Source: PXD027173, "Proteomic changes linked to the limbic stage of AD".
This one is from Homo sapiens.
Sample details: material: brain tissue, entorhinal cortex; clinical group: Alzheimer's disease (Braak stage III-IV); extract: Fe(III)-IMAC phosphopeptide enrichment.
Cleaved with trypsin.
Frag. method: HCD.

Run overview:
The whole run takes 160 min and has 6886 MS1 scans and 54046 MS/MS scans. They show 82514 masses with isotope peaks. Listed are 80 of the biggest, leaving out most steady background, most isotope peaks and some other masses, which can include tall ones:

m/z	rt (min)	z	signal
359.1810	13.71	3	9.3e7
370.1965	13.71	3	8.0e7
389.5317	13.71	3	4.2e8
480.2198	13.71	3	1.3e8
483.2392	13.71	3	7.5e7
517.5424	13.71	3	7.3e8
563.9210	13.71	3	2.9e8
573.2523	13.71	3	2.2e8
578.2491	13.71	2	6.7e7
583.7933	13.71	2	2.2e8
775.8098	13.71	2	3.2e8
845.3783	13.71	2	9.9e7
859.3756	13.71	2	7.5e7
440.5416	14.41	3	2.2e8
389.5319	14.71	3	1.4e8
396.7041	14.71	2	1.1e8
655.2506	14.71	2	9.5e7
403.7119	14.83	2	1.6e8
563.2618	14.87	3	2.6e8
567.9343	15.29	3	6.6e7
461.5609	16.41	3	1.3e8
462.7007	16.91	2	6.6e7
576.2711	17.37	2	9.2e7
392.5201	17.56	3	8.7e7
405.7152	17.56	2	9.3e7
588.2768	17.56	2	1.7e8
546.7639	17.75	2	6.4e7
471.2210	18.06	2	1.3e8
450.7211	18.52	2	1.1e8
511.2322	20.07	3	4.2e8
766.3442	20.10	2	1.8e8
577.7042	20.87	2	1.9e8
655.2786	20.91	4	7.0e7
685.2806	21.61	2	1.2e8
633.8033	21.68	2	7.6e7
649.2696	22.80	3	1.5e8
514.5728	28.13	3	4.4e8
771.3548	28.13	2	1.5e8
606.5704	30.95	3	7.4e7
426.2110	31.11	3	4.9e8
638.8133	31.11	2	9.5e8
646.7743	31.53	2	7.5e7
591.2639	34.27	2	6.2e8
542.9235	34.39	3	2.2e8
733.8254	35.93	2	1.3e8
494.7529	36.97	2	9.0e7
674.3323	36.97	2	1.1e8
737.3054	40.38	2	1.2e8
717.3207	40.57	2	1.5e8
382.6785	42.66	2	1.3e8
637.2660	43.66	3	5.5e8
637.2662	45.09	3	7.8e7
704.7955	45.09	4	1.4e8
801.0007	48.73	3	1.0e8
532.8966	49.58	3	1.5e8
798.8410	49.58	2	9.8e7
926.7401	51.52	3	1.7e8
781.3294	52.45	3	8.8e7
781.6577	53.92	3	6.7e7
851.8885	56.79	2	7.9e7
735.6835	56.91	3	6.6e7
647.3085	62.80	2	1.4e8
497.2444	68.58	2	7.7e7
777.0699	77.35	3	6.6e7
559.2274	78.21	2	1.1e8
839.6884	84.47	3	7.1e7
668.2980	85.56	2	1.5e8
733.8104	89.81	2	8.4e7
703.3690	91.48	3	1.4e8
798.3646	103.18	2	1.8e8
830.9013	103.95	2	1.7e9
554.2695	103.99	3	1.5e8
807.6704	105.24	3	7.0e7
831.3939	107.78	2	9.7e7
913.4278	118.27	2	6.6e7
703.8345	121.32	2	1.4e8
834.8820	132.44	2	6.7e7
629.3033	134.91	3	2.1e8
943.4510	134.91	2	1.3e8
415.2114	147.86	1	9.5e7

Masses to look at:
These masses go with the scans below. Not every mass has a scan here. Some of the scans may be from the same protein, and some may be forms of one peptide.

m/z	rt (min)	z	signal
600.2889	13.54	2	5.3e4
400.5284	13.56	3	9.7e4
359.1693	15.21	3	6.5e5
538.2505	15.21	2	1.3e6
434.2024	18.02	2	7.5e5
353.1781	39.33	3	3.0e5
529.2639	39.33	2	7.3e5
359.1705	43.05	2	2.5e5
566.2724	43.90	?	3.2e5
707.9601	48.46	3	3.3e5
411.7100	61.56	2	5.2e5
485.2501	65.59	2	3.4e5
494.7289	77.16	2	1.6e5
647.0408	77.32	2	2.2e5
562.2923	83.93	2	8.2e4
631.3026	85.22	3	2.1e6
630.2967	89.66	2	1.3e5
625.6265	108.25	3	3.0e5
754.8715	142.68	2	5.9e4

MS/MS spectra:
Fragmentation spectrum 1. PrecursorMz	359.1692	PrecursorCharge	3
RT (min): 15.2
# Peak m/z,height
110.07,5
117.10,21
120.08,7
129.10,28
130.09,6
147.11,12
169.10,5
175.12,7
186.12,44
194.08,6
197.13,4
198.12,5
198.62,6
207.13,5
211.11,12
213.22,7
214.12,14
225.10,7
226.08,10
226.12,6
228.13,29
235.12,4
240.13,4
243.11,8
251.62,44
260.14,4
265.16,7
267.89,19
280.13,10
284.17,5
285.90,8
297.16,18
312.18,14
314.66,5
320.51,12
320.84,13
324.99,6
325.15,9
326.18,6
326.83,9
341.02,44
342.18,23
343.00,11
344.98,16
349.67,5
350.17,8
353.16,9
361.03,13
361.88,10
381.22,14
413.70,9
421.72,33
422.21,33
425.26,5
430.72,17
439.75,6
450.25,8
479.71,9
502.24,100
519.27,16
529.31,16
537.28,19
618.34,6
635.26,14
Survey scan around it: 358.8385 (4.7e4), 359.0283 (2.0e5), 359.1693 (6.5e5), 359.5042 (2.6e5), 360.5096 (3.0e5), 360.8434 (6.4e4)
Peptide: VQNVSS(+79.97)PHK
Match confidence: 90%
Also possible: VQNVS(+79.97)SPHK, probability 5%
Positional isomers that this scan does not fully resolve.
From: Band 4.1-like protein 4B (EPB41L4B, Q9H329)
Interpreted peaks, assuming the first:
| m/z | ion |
|---|---|
| 147.11 | y1 |
| 284.17 | y2 |
| 381.22 | y3 |
| 635.26 | y5 |
| 228.13 | b2 |
| 342.18 | b3 |
| 129.10 | y1-H2O |
| 130.09 | y1-NH3 |
| 450.25 | y4-H3PO4 |
| 537.28 | y5-H3PO4 |
| 479.71 | y8-H2O²⁺ |
| 211.11 | b2-NH3 |
| 325.15 | b3-NH3 |
| 353.16 | p-H2O³⁺ |
| 110.07 | Imm-H |

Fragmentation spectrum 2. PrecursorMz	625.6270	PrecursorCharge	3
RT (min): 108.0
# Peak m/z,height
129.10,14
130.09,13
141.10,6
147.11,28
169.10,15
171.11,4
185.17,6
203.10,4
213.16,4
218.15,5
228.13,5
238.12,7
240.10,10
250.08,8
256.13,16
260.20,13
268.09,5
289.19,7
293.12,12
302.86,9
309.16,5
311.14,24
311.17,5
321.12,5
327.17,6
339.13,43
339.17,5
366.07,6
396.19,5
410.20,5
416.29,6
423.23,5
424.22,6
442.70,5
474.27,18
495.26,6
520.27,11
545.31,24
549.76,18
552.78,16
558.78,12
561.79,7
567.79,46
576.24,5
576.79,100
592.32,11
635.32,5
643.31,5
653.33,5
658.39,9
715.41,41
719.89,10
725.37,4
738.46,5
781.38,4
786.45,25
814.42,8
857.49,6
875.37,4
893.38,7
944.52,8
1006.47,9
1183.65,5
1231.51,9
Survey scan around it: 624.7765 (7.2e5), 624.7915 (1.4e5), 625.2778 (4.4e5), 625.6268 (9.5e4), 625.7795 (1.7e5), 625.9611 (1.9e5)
Peptide: (-17.03)-QS(+79.97)SAPASPAASAAGLAGQAAK
Match confidence: 60%
Also possible: (-17.03)-QSS(+79.97)APASPAASAAGLAGQAAK, probability 35%
Positional isomers that this scan does not fully resolve.
From: Isoform 5 of Calcium/calmodulin-dependent protein kinase type II subunit gamma (CAMK2G, Q13555-5) (or a close relative)
Interpreted peaks, assuming the first:
| m/z | ion |
|---|---|
| 147.11 | y1 |
| 218.15 | y2 |
| 289.19 | y3 |
| 474.27 | y5 |
| 545.31 | y6 |
| 658.39 | y7 |
| 715.41 | y8 |
| 786.45 | y9 |
| 857.49 | y10 |
| 944.52 | y11 |
| 1183.65 | y14 |
| 592.32 | y14²⁺ |
| 719.89 | y17²⁺ |
| 366.07 | b3 |
| 129.10 | y1-H2O |
| 130.09 | y1-NH3 |
| 268.09 | b3-H3PO4 |
| 339.13 | b4-H3PO4 |
| 238.12 | int. SAP-H2O |
| 256.13 | int. SAP |
| 327.17 | int. SAPA |
| 424.22 | int. PASPA |
| 495.26 | int. PASPAA |

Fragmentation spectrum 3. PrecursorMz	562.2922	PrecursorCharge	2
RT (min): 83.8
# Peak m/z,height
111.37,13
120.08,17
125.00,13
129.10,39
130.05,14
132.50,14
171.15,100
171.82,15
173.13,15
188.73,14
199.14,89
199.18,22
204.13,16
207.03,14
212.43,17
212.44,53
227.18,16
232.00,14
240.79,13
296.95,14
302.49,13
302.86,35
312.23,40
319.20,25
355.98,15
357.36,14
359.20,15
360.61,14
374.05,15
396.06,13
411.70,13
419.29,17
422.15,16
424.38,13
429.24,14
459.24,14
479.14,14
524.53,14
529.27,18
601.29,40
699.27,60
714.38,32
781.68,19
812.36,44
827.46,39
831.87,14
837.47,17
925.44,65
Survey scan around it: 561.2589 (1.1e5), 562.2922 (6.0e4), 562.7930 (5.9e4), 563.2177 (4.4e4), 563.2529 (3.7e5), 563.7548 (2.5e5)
Peptide: VVLIGDS(+79.97)GVGK
Match confidence: 99%
From: Ras-related protein Rab-11B (RAB11B, Q15907) (or a close relative)
Interpreted peaks:
| m/z | ion |
|---|---|
| 204.13 | y2 |
| 699.27 | y7 |
| 812.36 | y8 |
| 925.44 | y9 |
| 199.14 | b2 |
| 312.23 | b3 |
| 129.10 | y1-H2O |
| 429.24 | y5-H3PO4 |
| 601.29 | y7-H3PO4 |
| 714.38 | y8-H3PO4 |
| 827.46 | y9-H3PO4 |
| 171.15 | a2 |
| 199.18 | int. LI-CO |
| 227.18 | int. LI |

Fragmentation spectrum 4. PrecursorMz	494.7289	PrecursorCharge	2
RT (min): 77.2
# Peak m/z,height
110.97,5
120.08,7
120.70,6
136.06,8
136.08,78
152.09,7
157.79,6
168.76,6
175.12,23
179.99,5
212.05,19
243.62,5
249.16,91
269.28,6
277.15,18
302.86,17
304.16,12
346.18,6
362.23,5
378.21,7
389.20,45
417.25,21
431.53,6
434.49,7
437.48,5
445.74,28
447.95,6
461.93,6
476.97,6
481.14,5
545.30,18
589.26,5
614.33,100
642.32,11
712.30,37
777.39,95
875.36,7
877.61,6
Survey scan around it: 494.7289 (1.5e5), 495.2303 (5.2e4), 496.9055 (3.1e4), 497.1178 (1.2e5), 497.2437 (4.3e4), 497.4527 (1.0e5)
Peptide: LYS(+79.97)QLER
Match confidence: 98%
From: Isoform 3 of Tropomyosin alpha-3 chain (TPM3, P06753-3) (or a close relative)
Interpreted peaks:
| m/z | ion |
|---|---|
| 175.12 | y1 |
| 304.16 | y2 |
| 417.25 | y3 |
| 545.30 | y4 |
| 712.30 | y5 |
| 875.36 | y6 |
| 277.15 | b2 |
| 614.33 | y5-H3PO4 |
| 777.39 | y6-H3PO4 |
| 389.20 | y6-H3PO4²⁺ |
| 346.18 | b3-H3PO4 |
| 249.16 | a2 |
| 445.74 | p-H3PO4²⁺ |
| 136.08 | Imm-Y |

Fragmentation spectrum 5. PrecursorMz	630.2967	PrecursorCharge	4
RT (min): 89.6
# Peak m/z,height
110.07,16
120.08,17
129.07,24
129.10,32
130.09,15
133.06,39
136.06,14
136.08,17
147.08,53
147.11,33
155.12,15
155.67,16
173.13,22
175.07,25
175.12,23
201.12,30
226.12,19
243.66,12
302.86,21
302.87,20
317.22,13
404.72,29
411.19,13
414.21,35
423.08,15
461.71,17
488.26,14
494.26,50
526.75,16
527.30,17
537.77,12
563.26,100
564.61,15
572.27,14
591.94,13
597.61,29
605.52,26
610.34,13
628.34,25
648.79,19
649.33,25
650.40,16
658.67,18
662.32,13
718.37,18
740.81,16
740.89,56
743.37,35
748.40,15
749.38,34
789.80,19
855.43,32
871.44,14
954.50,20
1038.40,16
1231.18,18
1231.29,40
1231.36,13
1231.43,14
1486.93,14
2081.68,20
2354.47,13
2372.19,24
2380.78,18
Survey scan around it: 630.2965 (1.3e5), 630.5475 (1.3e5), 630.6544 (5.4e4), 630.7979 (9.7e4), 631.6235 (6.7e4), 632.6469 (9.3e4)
Peptide: SSSS(+79.97)VHLMEPQTTVVHNATDGIK
Match confidence: 45%
Also possible: SSS(+79.97)SVHLMEPQTTVVHNATDGIK, probability 40%
Positional isomers that this scan does not fully resolve.
From: Isoform 5 of Calcium/calmodulin-dependent protein kinase type II subunit gamma (CAMK2G, Q13555-5)
Interpreted peaks, assuming the first:
| m/z | ion |
|---|---|
| 147.11 | y1 |
| 317.22 | y3 |
| 718.37 | y7 |
| 855.43 | y8 |
| 954.50 | y9 |
| 628.34 | y12²⁺ |
| 740.89 | y14²⁺ |
| 494.26 | y14³⁺ |
| 175.07 | b2 |
| 1038.40 | b9 |
| 129.10 | y1-H2O |
| 130.09 | y1-NH3 |
| 147.08 | a2 |
| 110.07 | Imm-H |

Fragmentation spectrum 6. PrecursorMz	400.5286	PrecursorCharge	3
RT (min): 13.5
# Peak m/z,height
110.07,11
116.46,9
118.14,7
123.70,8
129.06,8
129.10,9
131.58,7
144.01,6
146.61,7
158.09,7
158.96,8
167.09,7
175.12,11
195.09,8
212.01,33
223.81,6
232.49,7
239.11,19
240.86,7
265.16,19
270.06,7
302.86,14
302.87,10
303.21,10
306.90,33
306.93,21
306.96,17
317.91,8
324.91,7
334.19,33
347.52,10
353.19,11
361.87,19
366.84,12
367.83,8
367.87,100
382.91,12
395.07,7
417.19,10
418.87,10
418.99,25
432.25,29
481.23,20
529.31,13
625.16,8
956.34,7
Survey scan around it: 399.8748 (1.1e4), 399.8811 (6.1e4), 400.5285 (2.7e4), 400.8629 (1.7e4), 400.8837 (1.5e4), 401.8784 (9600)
Peptide: THKHS(+79.97)PEKR
Match confidence: 99%
From: Corepressor interacting with RBPJ 1 (CIR1, Q86X95)
Interpreted peaks:
| m/z | ion |
|---|---|
| 175.12 | y1 |
| 303.21 | y2 |
| 529.31 | y4 |
| 265.16 | y4²⁺ |
| 417.19 | y6²⁺ |
| 481.23 | y7²⁺ |
| 366.84 | y8³⁺ |
| 239.11 | b2 |
| 432.25 | y7-H3PO4²⁺ |
| 367.87 | p-H3PO4³⁺ |
| 110.07 | Imm-H |

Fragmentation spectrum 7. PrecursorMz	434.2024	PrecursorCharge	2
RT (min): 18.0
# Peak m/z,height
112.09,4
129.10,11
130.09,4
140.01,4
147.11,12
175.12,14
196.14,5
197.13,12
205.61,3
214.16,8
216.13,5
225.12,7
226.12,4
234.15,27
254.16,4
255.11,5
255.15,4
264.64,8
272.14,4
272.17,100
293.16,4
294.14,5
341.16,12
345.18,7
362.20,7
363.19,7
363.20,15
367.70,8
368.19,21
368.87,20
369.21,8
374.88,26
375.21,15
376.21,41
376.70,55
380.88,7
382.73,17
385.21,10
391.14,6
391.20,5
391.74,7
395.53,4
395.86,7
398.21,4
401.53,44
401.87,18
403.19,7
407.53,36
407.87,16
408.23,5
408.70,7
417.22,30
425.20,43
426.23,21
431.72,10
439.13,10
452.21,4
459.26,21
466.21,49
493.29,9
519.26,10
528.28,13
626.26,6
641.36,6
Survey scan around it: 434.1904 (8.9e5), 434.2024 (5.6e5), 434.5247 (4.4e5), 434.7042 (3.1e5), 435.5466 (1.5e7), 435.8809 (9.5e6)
Peptide: QLS(+79.97)PQSK
Match confidence: 99%
From: Zinc finger CCCH domain-containing protein 18 (ZC3H18, Q86VM9)
Interpreted peaks:
| m/z | ion |
|---|---|
| 147.11 | y1 |
| 234.15 | y2 |
| 362.20 | y3 |
| 459.26 | y4 |
| 626.26 | y5 |
| 129.10 | y1-H2O |
| 130.09 | y1-NH3 |
| 216.13 | y2-H2O |
| 345.18 | y3-NH3 |
| 528.28 | y5-H3PO4 |
| 264.64 | y5-H3PO4²⁺ |
| 641.36 | y6-H3PO4 |
| 225.12 | b2-NH3 |
| 391.14 | b3-H2O |
| 408.23 | b4-H3PO4 |
| 214.16 | a2 |
| 385.21 | p-H3PO4²⁺ |
| 425.20 | p-H2O²⁺ |

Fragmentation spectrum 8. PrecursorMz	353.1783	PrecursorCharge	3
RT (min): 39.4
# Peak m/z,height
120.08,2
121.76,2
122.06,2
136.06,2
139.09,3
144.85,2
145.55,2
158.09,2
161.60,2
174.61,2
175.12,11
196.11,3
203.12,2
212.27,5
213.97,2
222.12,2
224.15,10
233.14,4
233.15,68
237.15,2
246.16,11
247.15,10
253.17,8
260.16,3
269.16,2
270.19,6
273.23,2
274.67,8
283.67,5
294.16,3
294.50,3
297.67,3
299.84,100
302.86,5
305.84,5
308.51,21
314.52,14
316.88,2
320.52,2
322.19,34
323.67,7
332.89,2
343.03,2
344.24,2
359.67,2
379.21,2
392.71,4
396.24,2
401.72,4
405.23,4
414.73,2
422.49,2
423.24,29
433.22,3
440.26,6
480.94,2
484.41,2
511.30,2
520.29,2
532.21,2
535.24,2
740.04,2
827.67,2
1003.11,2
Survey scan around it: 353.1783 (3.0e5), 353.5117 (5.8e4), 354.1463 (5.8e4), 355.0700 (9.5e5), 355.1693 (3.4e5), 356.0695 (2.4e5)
Peptide: IRTS(+79.97)PTFR
Match confidence: 85%
Also possible: IRT(+79.97)SPTFR, probability 15%
Positional isomers that this scan does not fully resolve.
From: Large ribosomal subunit protein uL23 (RPL23A, P62750)
Interpreted peaks, assuming the first:
| m/z | ion |
|---|---|
| 175.12 | y1 |
| 322.19 | y2 |
| 161.60 | y2²⁺ |
| 423.24 | y3 |
| 520.29 | y4 |
| 270.19 | b2 |
| 158.09 | y1-NH3 |
| 405.23 | y3-H2O |
| 203.12 | y3-H2O²⁺ |
| 253.17 | b2-NH3 |
| 440.26 | b4-H3PO4 |
| 269.16 | b5-H3PO4²⁺ |
| 359.67 | b6-H2O²⁺ |
| 320.52 | p-H3PO4³⁺ |
| 120.08 | Imm-F |

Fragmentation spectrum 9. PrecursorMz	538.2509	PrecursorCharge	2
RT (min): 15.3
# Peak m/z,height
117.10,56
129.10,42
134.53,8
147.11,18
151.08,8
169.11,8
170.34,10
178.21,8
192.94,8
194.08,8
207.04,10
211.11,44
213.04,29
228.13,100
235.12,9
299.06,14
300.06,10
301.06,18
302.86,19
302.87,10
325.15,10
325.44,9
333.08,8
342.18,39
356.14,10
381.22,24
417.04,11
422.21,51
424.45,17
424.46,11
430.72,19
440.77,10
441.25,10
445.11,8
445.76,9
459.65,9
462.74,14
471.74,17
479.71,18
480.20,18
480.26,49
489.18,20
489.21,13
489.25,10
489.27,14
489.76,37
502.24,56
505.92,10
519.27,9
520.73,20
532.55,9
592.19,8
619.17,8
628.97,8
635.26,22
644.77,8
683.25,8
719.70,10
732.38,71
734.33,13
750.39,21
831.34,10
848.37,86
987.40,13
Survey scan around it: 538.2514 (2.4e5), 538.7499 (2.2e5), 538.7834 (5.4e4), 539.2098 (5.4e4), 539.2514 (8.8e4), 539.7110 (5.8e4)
The same neutral mass as scan 1, at another charge and at about the same time. Shared peaks include that scan's b2, b3, y1, y3 and y5.
Peptide: VQNVSS(+79.97)PHK
Match confidence: 90%
Also possible: VQNVS(+79.97)SPHK, probability 10%
Positional isomers that this scan does not fully resolve.
From: Band 4.1-like protein 4B (EPB41L4B, Q9H329)
Interpreted peaks, assuming the first:
| m/z | ion |
|---|---|
| 147.11 | y1 |
| 381.22 | y3 |
| 635.26 | y5 |
| 734.33 | y6 |
| 848.37 | y7 |
| 228.13 | b2 |
| 342.18 | b3 |
| 441.25 | b4 |
| 129.10 | y1-H2O |
| 750.39 | y7-H3PO4 |
| 831.34 | y7-NH3 |
| 479.71 | y8-H2O²⁺ |
| 480.20 | y8-NH3²⁺ |
| 211.11 | b2-NH3 |
| 325.15 | b3-NH3 |

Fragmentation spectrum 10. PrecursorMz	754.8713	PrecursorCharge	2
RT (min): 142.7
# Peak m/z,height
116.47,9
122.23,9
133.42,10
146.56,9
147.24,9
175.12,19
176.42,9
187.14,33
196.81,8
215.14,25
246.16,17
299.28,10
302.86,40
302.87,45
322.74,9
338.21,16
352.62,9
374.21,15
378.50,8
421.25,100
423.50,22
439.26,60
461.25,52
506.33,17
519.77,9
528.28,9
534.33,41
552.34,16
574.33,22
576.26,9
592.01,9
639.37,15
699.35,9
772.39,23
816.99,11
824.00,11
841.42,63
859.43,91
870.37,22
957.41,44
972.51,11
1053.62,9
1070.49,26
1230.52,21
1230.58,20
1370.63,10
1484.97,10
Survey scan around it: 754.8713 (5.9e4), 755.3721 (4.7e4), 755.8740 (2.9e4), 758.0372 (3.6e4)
Peptide: (-17.03)-QLLTLSS(+79.97)ELSQAR
Match confidence: 99%
From: Ezrin (EZR, P15311)
Interpreted peaks:
| m/z | ion |
|---|---|
| 175.12 | y1 |
| 246.16 | y2 |
| 374.21 | y3 |
| 461.25 | y4 |
| 574.33 | y5 |
| 870.37 | y7 |
| 957.41 | y8 |
| 1070.49 | y9 |
| 338.21 | b3 |
| 439.26 | b4 |
| 552.34 | b5 |
| 639.37 | b6 |
| 772.39 | y7-H3PO4 |
| 859.43 | y8-H3PO4 |
| 972.51 | y9-H3PO4 |
| 421.25 | b4-H2O |
| 534.33 | b5-H2O |
| 187.14 | int. LT-CO |
| 215.14 | int. LT |

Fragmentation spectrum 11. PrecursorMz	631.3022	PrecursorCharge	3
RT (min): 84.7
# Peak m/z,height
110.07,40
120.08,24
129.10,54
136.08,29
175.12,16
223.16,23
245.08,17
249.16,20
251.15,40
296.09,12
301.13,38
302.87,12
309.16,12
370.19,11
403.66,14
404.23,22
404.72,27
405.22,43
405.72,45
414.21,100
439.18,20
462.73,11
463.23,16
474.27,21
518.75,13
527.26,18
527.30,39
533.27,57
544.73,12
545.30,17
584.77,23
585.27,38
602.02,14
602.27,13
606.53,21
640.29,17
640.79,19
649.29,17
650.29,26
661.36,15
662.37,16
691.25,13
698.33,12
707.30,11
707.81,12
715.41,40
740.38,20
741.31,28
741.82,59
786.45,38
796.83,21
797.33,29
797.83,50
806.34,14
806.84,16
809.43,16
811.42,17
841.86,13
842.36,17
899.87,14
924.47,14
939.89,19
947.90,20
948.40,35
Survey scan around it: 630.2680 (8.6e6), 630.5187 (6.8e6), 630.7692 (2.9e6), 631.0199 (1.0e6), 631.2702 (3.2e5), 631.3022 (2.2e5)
Peptide: QSSAPAS(+79.97)PAASAAGLAGQAAK
Match confidence: 55%
Also possible: QSS(+79.97)APASPAASAAGLAGQAAK, probability 25%; QS(+79.97)SAPASPAASAAGLAGQAAK, probability 10%
Positional isomers that this scan does not fully resolve.
From: Isoform 5 of Calcium/calmodulin-dependent protein kinase type II subunit gamma (CAMK2G, Q13555-5) (or a close relative)
Interpreted peaks, assuming the first:
| m/z | ion |
|---|---|
| 474.27 | y5 |
| 545.30 | y6 |
| 715.41 | y8 |
| 786.45 | y9 |
| 129.10 | y1-H2O |
| 691.25 | b7-H2O |

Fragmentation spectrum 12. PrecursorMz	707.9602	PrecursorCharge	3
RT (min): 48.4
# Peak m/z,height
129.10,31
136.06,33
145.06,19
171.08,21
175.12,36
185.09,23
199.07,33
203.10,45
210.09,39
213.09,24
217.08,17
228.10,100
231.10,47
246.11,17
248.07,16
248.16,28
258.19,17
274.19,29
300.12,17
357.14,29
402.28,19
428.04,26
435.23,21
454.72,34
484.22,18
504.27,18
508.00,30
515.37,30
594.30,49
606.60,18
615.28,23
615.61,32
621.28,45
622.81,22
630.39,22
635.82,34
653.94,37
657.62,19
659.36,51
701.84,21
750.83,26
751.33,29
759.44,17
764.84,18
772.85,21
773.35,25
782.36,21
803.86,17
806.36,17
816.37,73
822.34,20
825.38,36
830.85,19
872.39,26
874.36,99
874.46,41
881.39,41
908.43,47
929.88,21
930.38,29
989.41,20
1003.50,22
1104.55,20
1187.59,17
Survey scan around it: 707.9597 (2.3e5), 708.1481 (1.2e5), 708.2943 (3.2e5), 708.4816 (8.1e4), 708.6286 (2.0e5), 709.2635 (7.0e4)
Peptide: GSTESC(+57.02)NTT(+79.97)TEDEDLKVR
Match confidence: 90%
Also possible: GSTESC(+57.02)NTTT(+79.97)EDEDLKVR, probability 5%
Positional isomers that this scan does not fully resolve.
From: Isoform 5 of Calcium/calmodulin-dependent protein kinase type II subunit gamma (CAMK2G, Q13555-5)
Interpreted peaks, assuming the first:
| m/z | ion |
|---|---|
| 175.12 | y1 |
| 274.19 | y2 |
| 402.28 | y3 |
| 515.37 | y4 |
| 258.19 | y4²⁺ |
| 630.39 | y5 |
| 759.44 | y6 |
| 874.46 | y7 |
| 1003.50 | y8 |
| 1104.55 | y9 |
| 750.83 | y12²⁺ |
| 830.85 | y13²⁺ |
| 874.36 | y14²⁺ |
| 989.41 | y16²⁺ |
| 145.06 | b2 |
| 246.11 | b3 |
| 1187.59 | y10-H3PO4 |
| 594.30 | y10-H3PO4²⁺ |
| 701.84 | y12-H3PO4²⁺ |
| 822.34 | y13-NH3²⁺ |
| 825.38 | y14-H3PO4²⁺ |
| 929.88 | y15-H2O²⁺ |
| 228.10 | b3-H2O |
| 357.14 | b4-H2O |
| 199.07 | int. ES-H2O |
| 203.10 | int. TE-CO |
| 213.09 | int. TE-H2O |
| 217.08 | int. ES |
| 231.10 | int. TE |
| 248.07 | int. SC(+57.02) |
| 751.33 | y12²⁺+i |
| 930.38 | y15-H2O²⁺+i |

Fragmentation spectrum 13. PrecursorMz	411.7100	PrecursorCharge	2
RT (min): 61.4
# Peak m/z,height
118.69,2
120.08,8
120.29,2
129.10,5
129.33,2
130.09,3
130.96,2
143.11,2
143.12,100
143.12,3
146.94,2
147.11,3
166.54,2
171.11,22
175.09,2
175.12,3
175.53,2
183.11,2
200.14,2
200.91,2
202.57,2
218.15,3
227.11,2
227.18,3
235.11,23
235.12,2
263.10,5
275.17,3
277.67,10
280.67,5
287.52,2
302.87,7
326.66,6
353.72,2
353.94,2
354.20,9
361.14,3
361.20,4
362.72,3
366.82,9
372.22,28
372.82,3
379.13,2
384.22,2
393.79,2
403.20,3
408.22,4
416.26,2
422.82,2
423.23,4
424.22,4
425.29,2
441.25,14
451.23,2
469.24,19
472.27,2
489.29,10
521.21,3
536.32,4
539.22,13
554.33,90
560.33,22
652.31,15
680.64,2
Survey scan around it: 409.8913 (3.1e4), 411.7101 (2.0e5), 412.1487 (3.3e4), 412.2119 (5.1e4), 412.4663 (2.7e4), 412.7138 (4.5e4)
Peptide: GLLS(+79.97)PGAK
Match confidence: 99%
From: Band 4.1-like protein 4B (EPB41L4B, Q9H329)
Interpreted peaks:
| m/z | ion |
|---|---|
| 147.11 | y1 |
| 218.15 | y2 |
| 275.17 | y3 |
| 372.22 | y4 |
| 539.22 | y5 |
| 652.31 | y6 |
| 326.66 | y6²⁺ |
| 171.11 | b2 |
| 129.10 | y1-H2O |
| 130.09 | y1-NH3 |
| 200.14 | y2-H2O |
| 441.25 | y5-H3PO4 |
| 521.21 | y5-H2O |
| 554.33 | y6-H3PO4 |
| 277.67 | y6-H3PO4²⁺ |
| 143.12 | a2 |
| 362.72 | p-H3PO4²⁺ |
| 227.18 | int. LL |

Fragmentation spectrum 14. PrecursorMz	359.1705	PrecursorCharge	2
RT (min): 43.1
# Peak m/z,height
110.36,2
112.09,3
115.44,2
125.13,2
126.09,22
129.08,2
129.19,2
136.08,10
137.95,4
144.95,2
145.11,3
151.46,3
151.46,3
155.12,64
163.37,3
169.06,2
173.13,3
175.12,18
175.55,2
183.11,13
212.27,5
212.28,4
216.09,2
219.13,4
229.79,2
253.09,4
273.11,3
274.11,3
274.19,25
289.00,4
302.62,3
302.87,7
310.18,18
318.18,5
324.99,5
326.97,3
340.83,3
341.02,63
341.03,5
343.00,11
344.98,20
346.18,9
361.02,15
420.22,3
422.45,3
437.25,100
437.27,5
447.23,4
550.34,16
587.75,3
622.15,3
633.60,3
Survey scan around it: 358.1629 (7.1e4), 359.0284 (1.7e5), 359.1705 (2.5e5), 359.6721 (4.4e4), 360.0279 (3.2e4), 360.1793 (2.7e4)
Peptide: unidentified

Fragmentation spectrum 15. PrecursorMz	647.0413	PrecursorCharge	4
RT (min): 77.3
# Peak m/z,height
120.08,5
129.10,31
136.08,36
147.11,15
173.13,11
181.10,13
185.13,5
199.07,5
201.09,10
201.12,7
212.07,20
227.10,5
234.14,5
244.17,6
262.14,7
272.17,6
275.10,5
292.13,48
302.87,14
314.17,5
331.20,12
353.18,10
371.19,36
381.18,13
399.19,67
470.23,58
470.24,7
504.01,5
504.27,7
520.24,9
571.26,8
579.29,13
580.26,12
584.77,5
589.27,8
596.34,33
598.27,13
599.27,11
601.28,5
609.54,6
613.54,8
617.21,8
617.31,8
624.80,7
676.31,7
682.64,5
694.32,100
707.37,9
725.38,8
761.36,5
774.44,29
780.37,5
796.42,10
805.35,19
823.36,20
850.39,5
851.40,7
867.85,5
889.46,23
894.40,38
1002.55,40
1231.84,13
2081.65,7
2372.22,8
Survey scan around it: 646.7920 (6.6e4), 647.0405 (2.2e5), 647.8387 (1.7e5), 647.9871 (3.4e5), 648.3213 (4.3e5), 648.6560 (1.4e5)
Peptide: KVEEDLKADEPSSEES(+79.97)DLEIDK
Match confidence: 45%
Also possible: KVEEDLKADEPS(+79.97)SEESDLEIDK, probability 25%; KVEEDLKADEPSS(+79.97)EESDLEIDK, probability 20%
Positional isomers that this scan does not fully resolve.
From: Putative protein FAM10A4 (ST13P4, Q8IZP2) (or a close relative)
Interpreted peaks, assuming the first:
| m/z | ion |
|---|---|
| 147.11 | y1 |
| 262.14 | y2 |
| 504.27 | y4 |
| 601.28 | b5 |
| 579.29 | b10²⁺ |
| 129.10 | y1-H2O |
| 823.36 | y15-H3PO4²⁺ |

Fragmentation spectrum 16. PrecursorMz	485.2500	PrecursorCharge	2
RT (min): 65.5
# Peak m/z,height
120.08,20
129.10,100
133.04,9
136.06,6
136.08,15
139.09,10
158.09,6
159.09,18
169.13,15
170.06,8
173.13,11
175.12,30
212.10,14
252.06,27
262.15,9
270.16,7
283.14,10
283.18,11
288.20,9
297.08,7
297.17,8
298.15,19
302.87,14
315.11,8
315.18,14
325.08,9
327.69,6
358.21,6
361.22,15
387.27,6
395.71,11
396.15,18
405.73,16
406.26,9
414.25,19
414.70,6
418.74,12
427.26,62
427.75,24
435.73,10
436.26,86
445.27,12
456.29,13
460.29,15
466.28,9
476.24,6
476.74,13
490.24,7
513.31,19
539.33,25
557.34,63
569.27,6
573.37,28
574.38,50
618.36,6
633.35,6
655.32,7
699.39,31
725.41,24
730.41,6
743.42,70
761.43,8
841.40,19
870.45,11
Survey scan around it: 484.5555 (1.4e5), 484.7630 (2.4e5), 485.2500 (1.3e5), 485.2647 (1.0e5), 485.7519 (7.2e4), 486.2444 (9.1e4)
Peptide: KWTS(+79.97)VIR
Match confidence: 95%
From: Platelet-activating factor acetylhydrolase IB subunit beta (PAFAH1B1, P43034)
Interpreted peaks:
| m/z | ion |
|---|---|
| 175.12 | y1 |
| 288.20 | y2 |
| 387.27 | y3 |
| 655.32 | y5 |
| 841.40 | y6 |
| 315.18 | b2 |
| 158.09 | y1-NH3 |
| 456.29 | y4-H3PO4 |
| 557.34 | y5-H3PO4 |
| 743.42 | y6-H3PO4 |
| 297.17 | b2-H2O |
| 298.15 | b2-NH3 |
| 436.26 | p-H3PO4²⁺ |
| 476.24 | p-H2O²⁺ |
| 476.74 | p-NH3²⁺ |
| 159.09 | Imm-W |

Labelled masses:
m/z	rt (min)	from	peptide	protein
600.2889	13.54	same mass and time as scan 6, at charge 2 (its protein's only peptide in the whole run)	THKHS(+79.97)PEKR	CIR1 (rests on one peptide)
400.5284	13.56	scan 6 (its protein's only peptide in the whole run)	THKHS(+79.97)PEKR	CIR1 (rests on one peptide)
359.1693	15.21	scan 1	VQNVSS(+79.97)PHK (site uncertain)	EPB41L4B
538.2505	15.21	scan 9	VQNVSS(+79.97)PHK (site uncertain)	EPB41L4B
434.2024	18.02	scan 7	QLS(+79.97)PQSK	ZC3H18
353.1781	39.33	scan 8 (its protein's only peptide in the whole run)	IRTS(+79.97)PTFR (site uncertain)	RPL23A (rests on one peptide)
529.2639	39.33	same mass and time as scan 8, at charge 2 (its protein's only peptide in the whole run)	IRTS(+79.97)PTFR (site uncertain)	RPL23A (rests on one peptide)
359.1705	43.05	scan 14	unknown	-
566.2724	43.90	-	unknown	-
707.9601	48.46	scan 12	GSTESC(+57.02)NTT(+79.97)TEDEDLKVR (site uncertain)	CAMK2G
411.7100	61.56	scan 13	GLLS(+79.97)PGAK	EPB41L4B
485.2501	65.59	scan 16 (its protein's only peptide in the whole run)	KWTS(+79.97)VIR	PAFAH1B1 (rests on one peptide)
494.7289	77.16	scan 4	LYS(+79.97)QLER	TPM3 (or a close relative)
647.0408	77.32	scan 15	KVEEDLKADEPSSEES(+79.97)DLEIDK (site uncertain)	ST13P4 (or a close relative)
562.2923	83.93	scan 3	VVLIGDS(+79.97)GVGK	RAB11B (or a close relative)
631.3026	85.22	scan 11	QSSAPAS(+79.97)PAASAAGLAGQAAK (site uncertain)	CAMK2G (or a close relative)
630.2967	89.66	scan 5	SSSS(+79.97)VHLMEPQTTVVHNATDGIK (site uncertain)	CAMK2G
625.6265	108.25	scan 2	(-17.03)-QS(+79.97)SAPASPAASAAGLAGQAAK (site uncertain)	CAMK2G (or a close relative)
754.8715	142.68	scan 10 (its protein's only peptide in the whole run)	(-17.03)-QLLTLSS(+79.97)ELSQAR	EZR (rests on one peptide)

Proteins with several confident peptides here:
- Scans 1, 9 and 13: 2 peptides of Band 4.1-like protein 4B (EPB41L4B, Q9H329). These scans cover residues 721-729 and 734-741 of its 900 residues.
- Scans 2, 5, 11 and 12: 3 peptides of Isoform 5 of Calcium/calmodulin-dependent protein kinase type II subunit gamma (CAMK2G, Q13555-5). These scans cover residues 319-339 and 355-395 of its 527 residues. 1 of the peptides could also come from a close relative.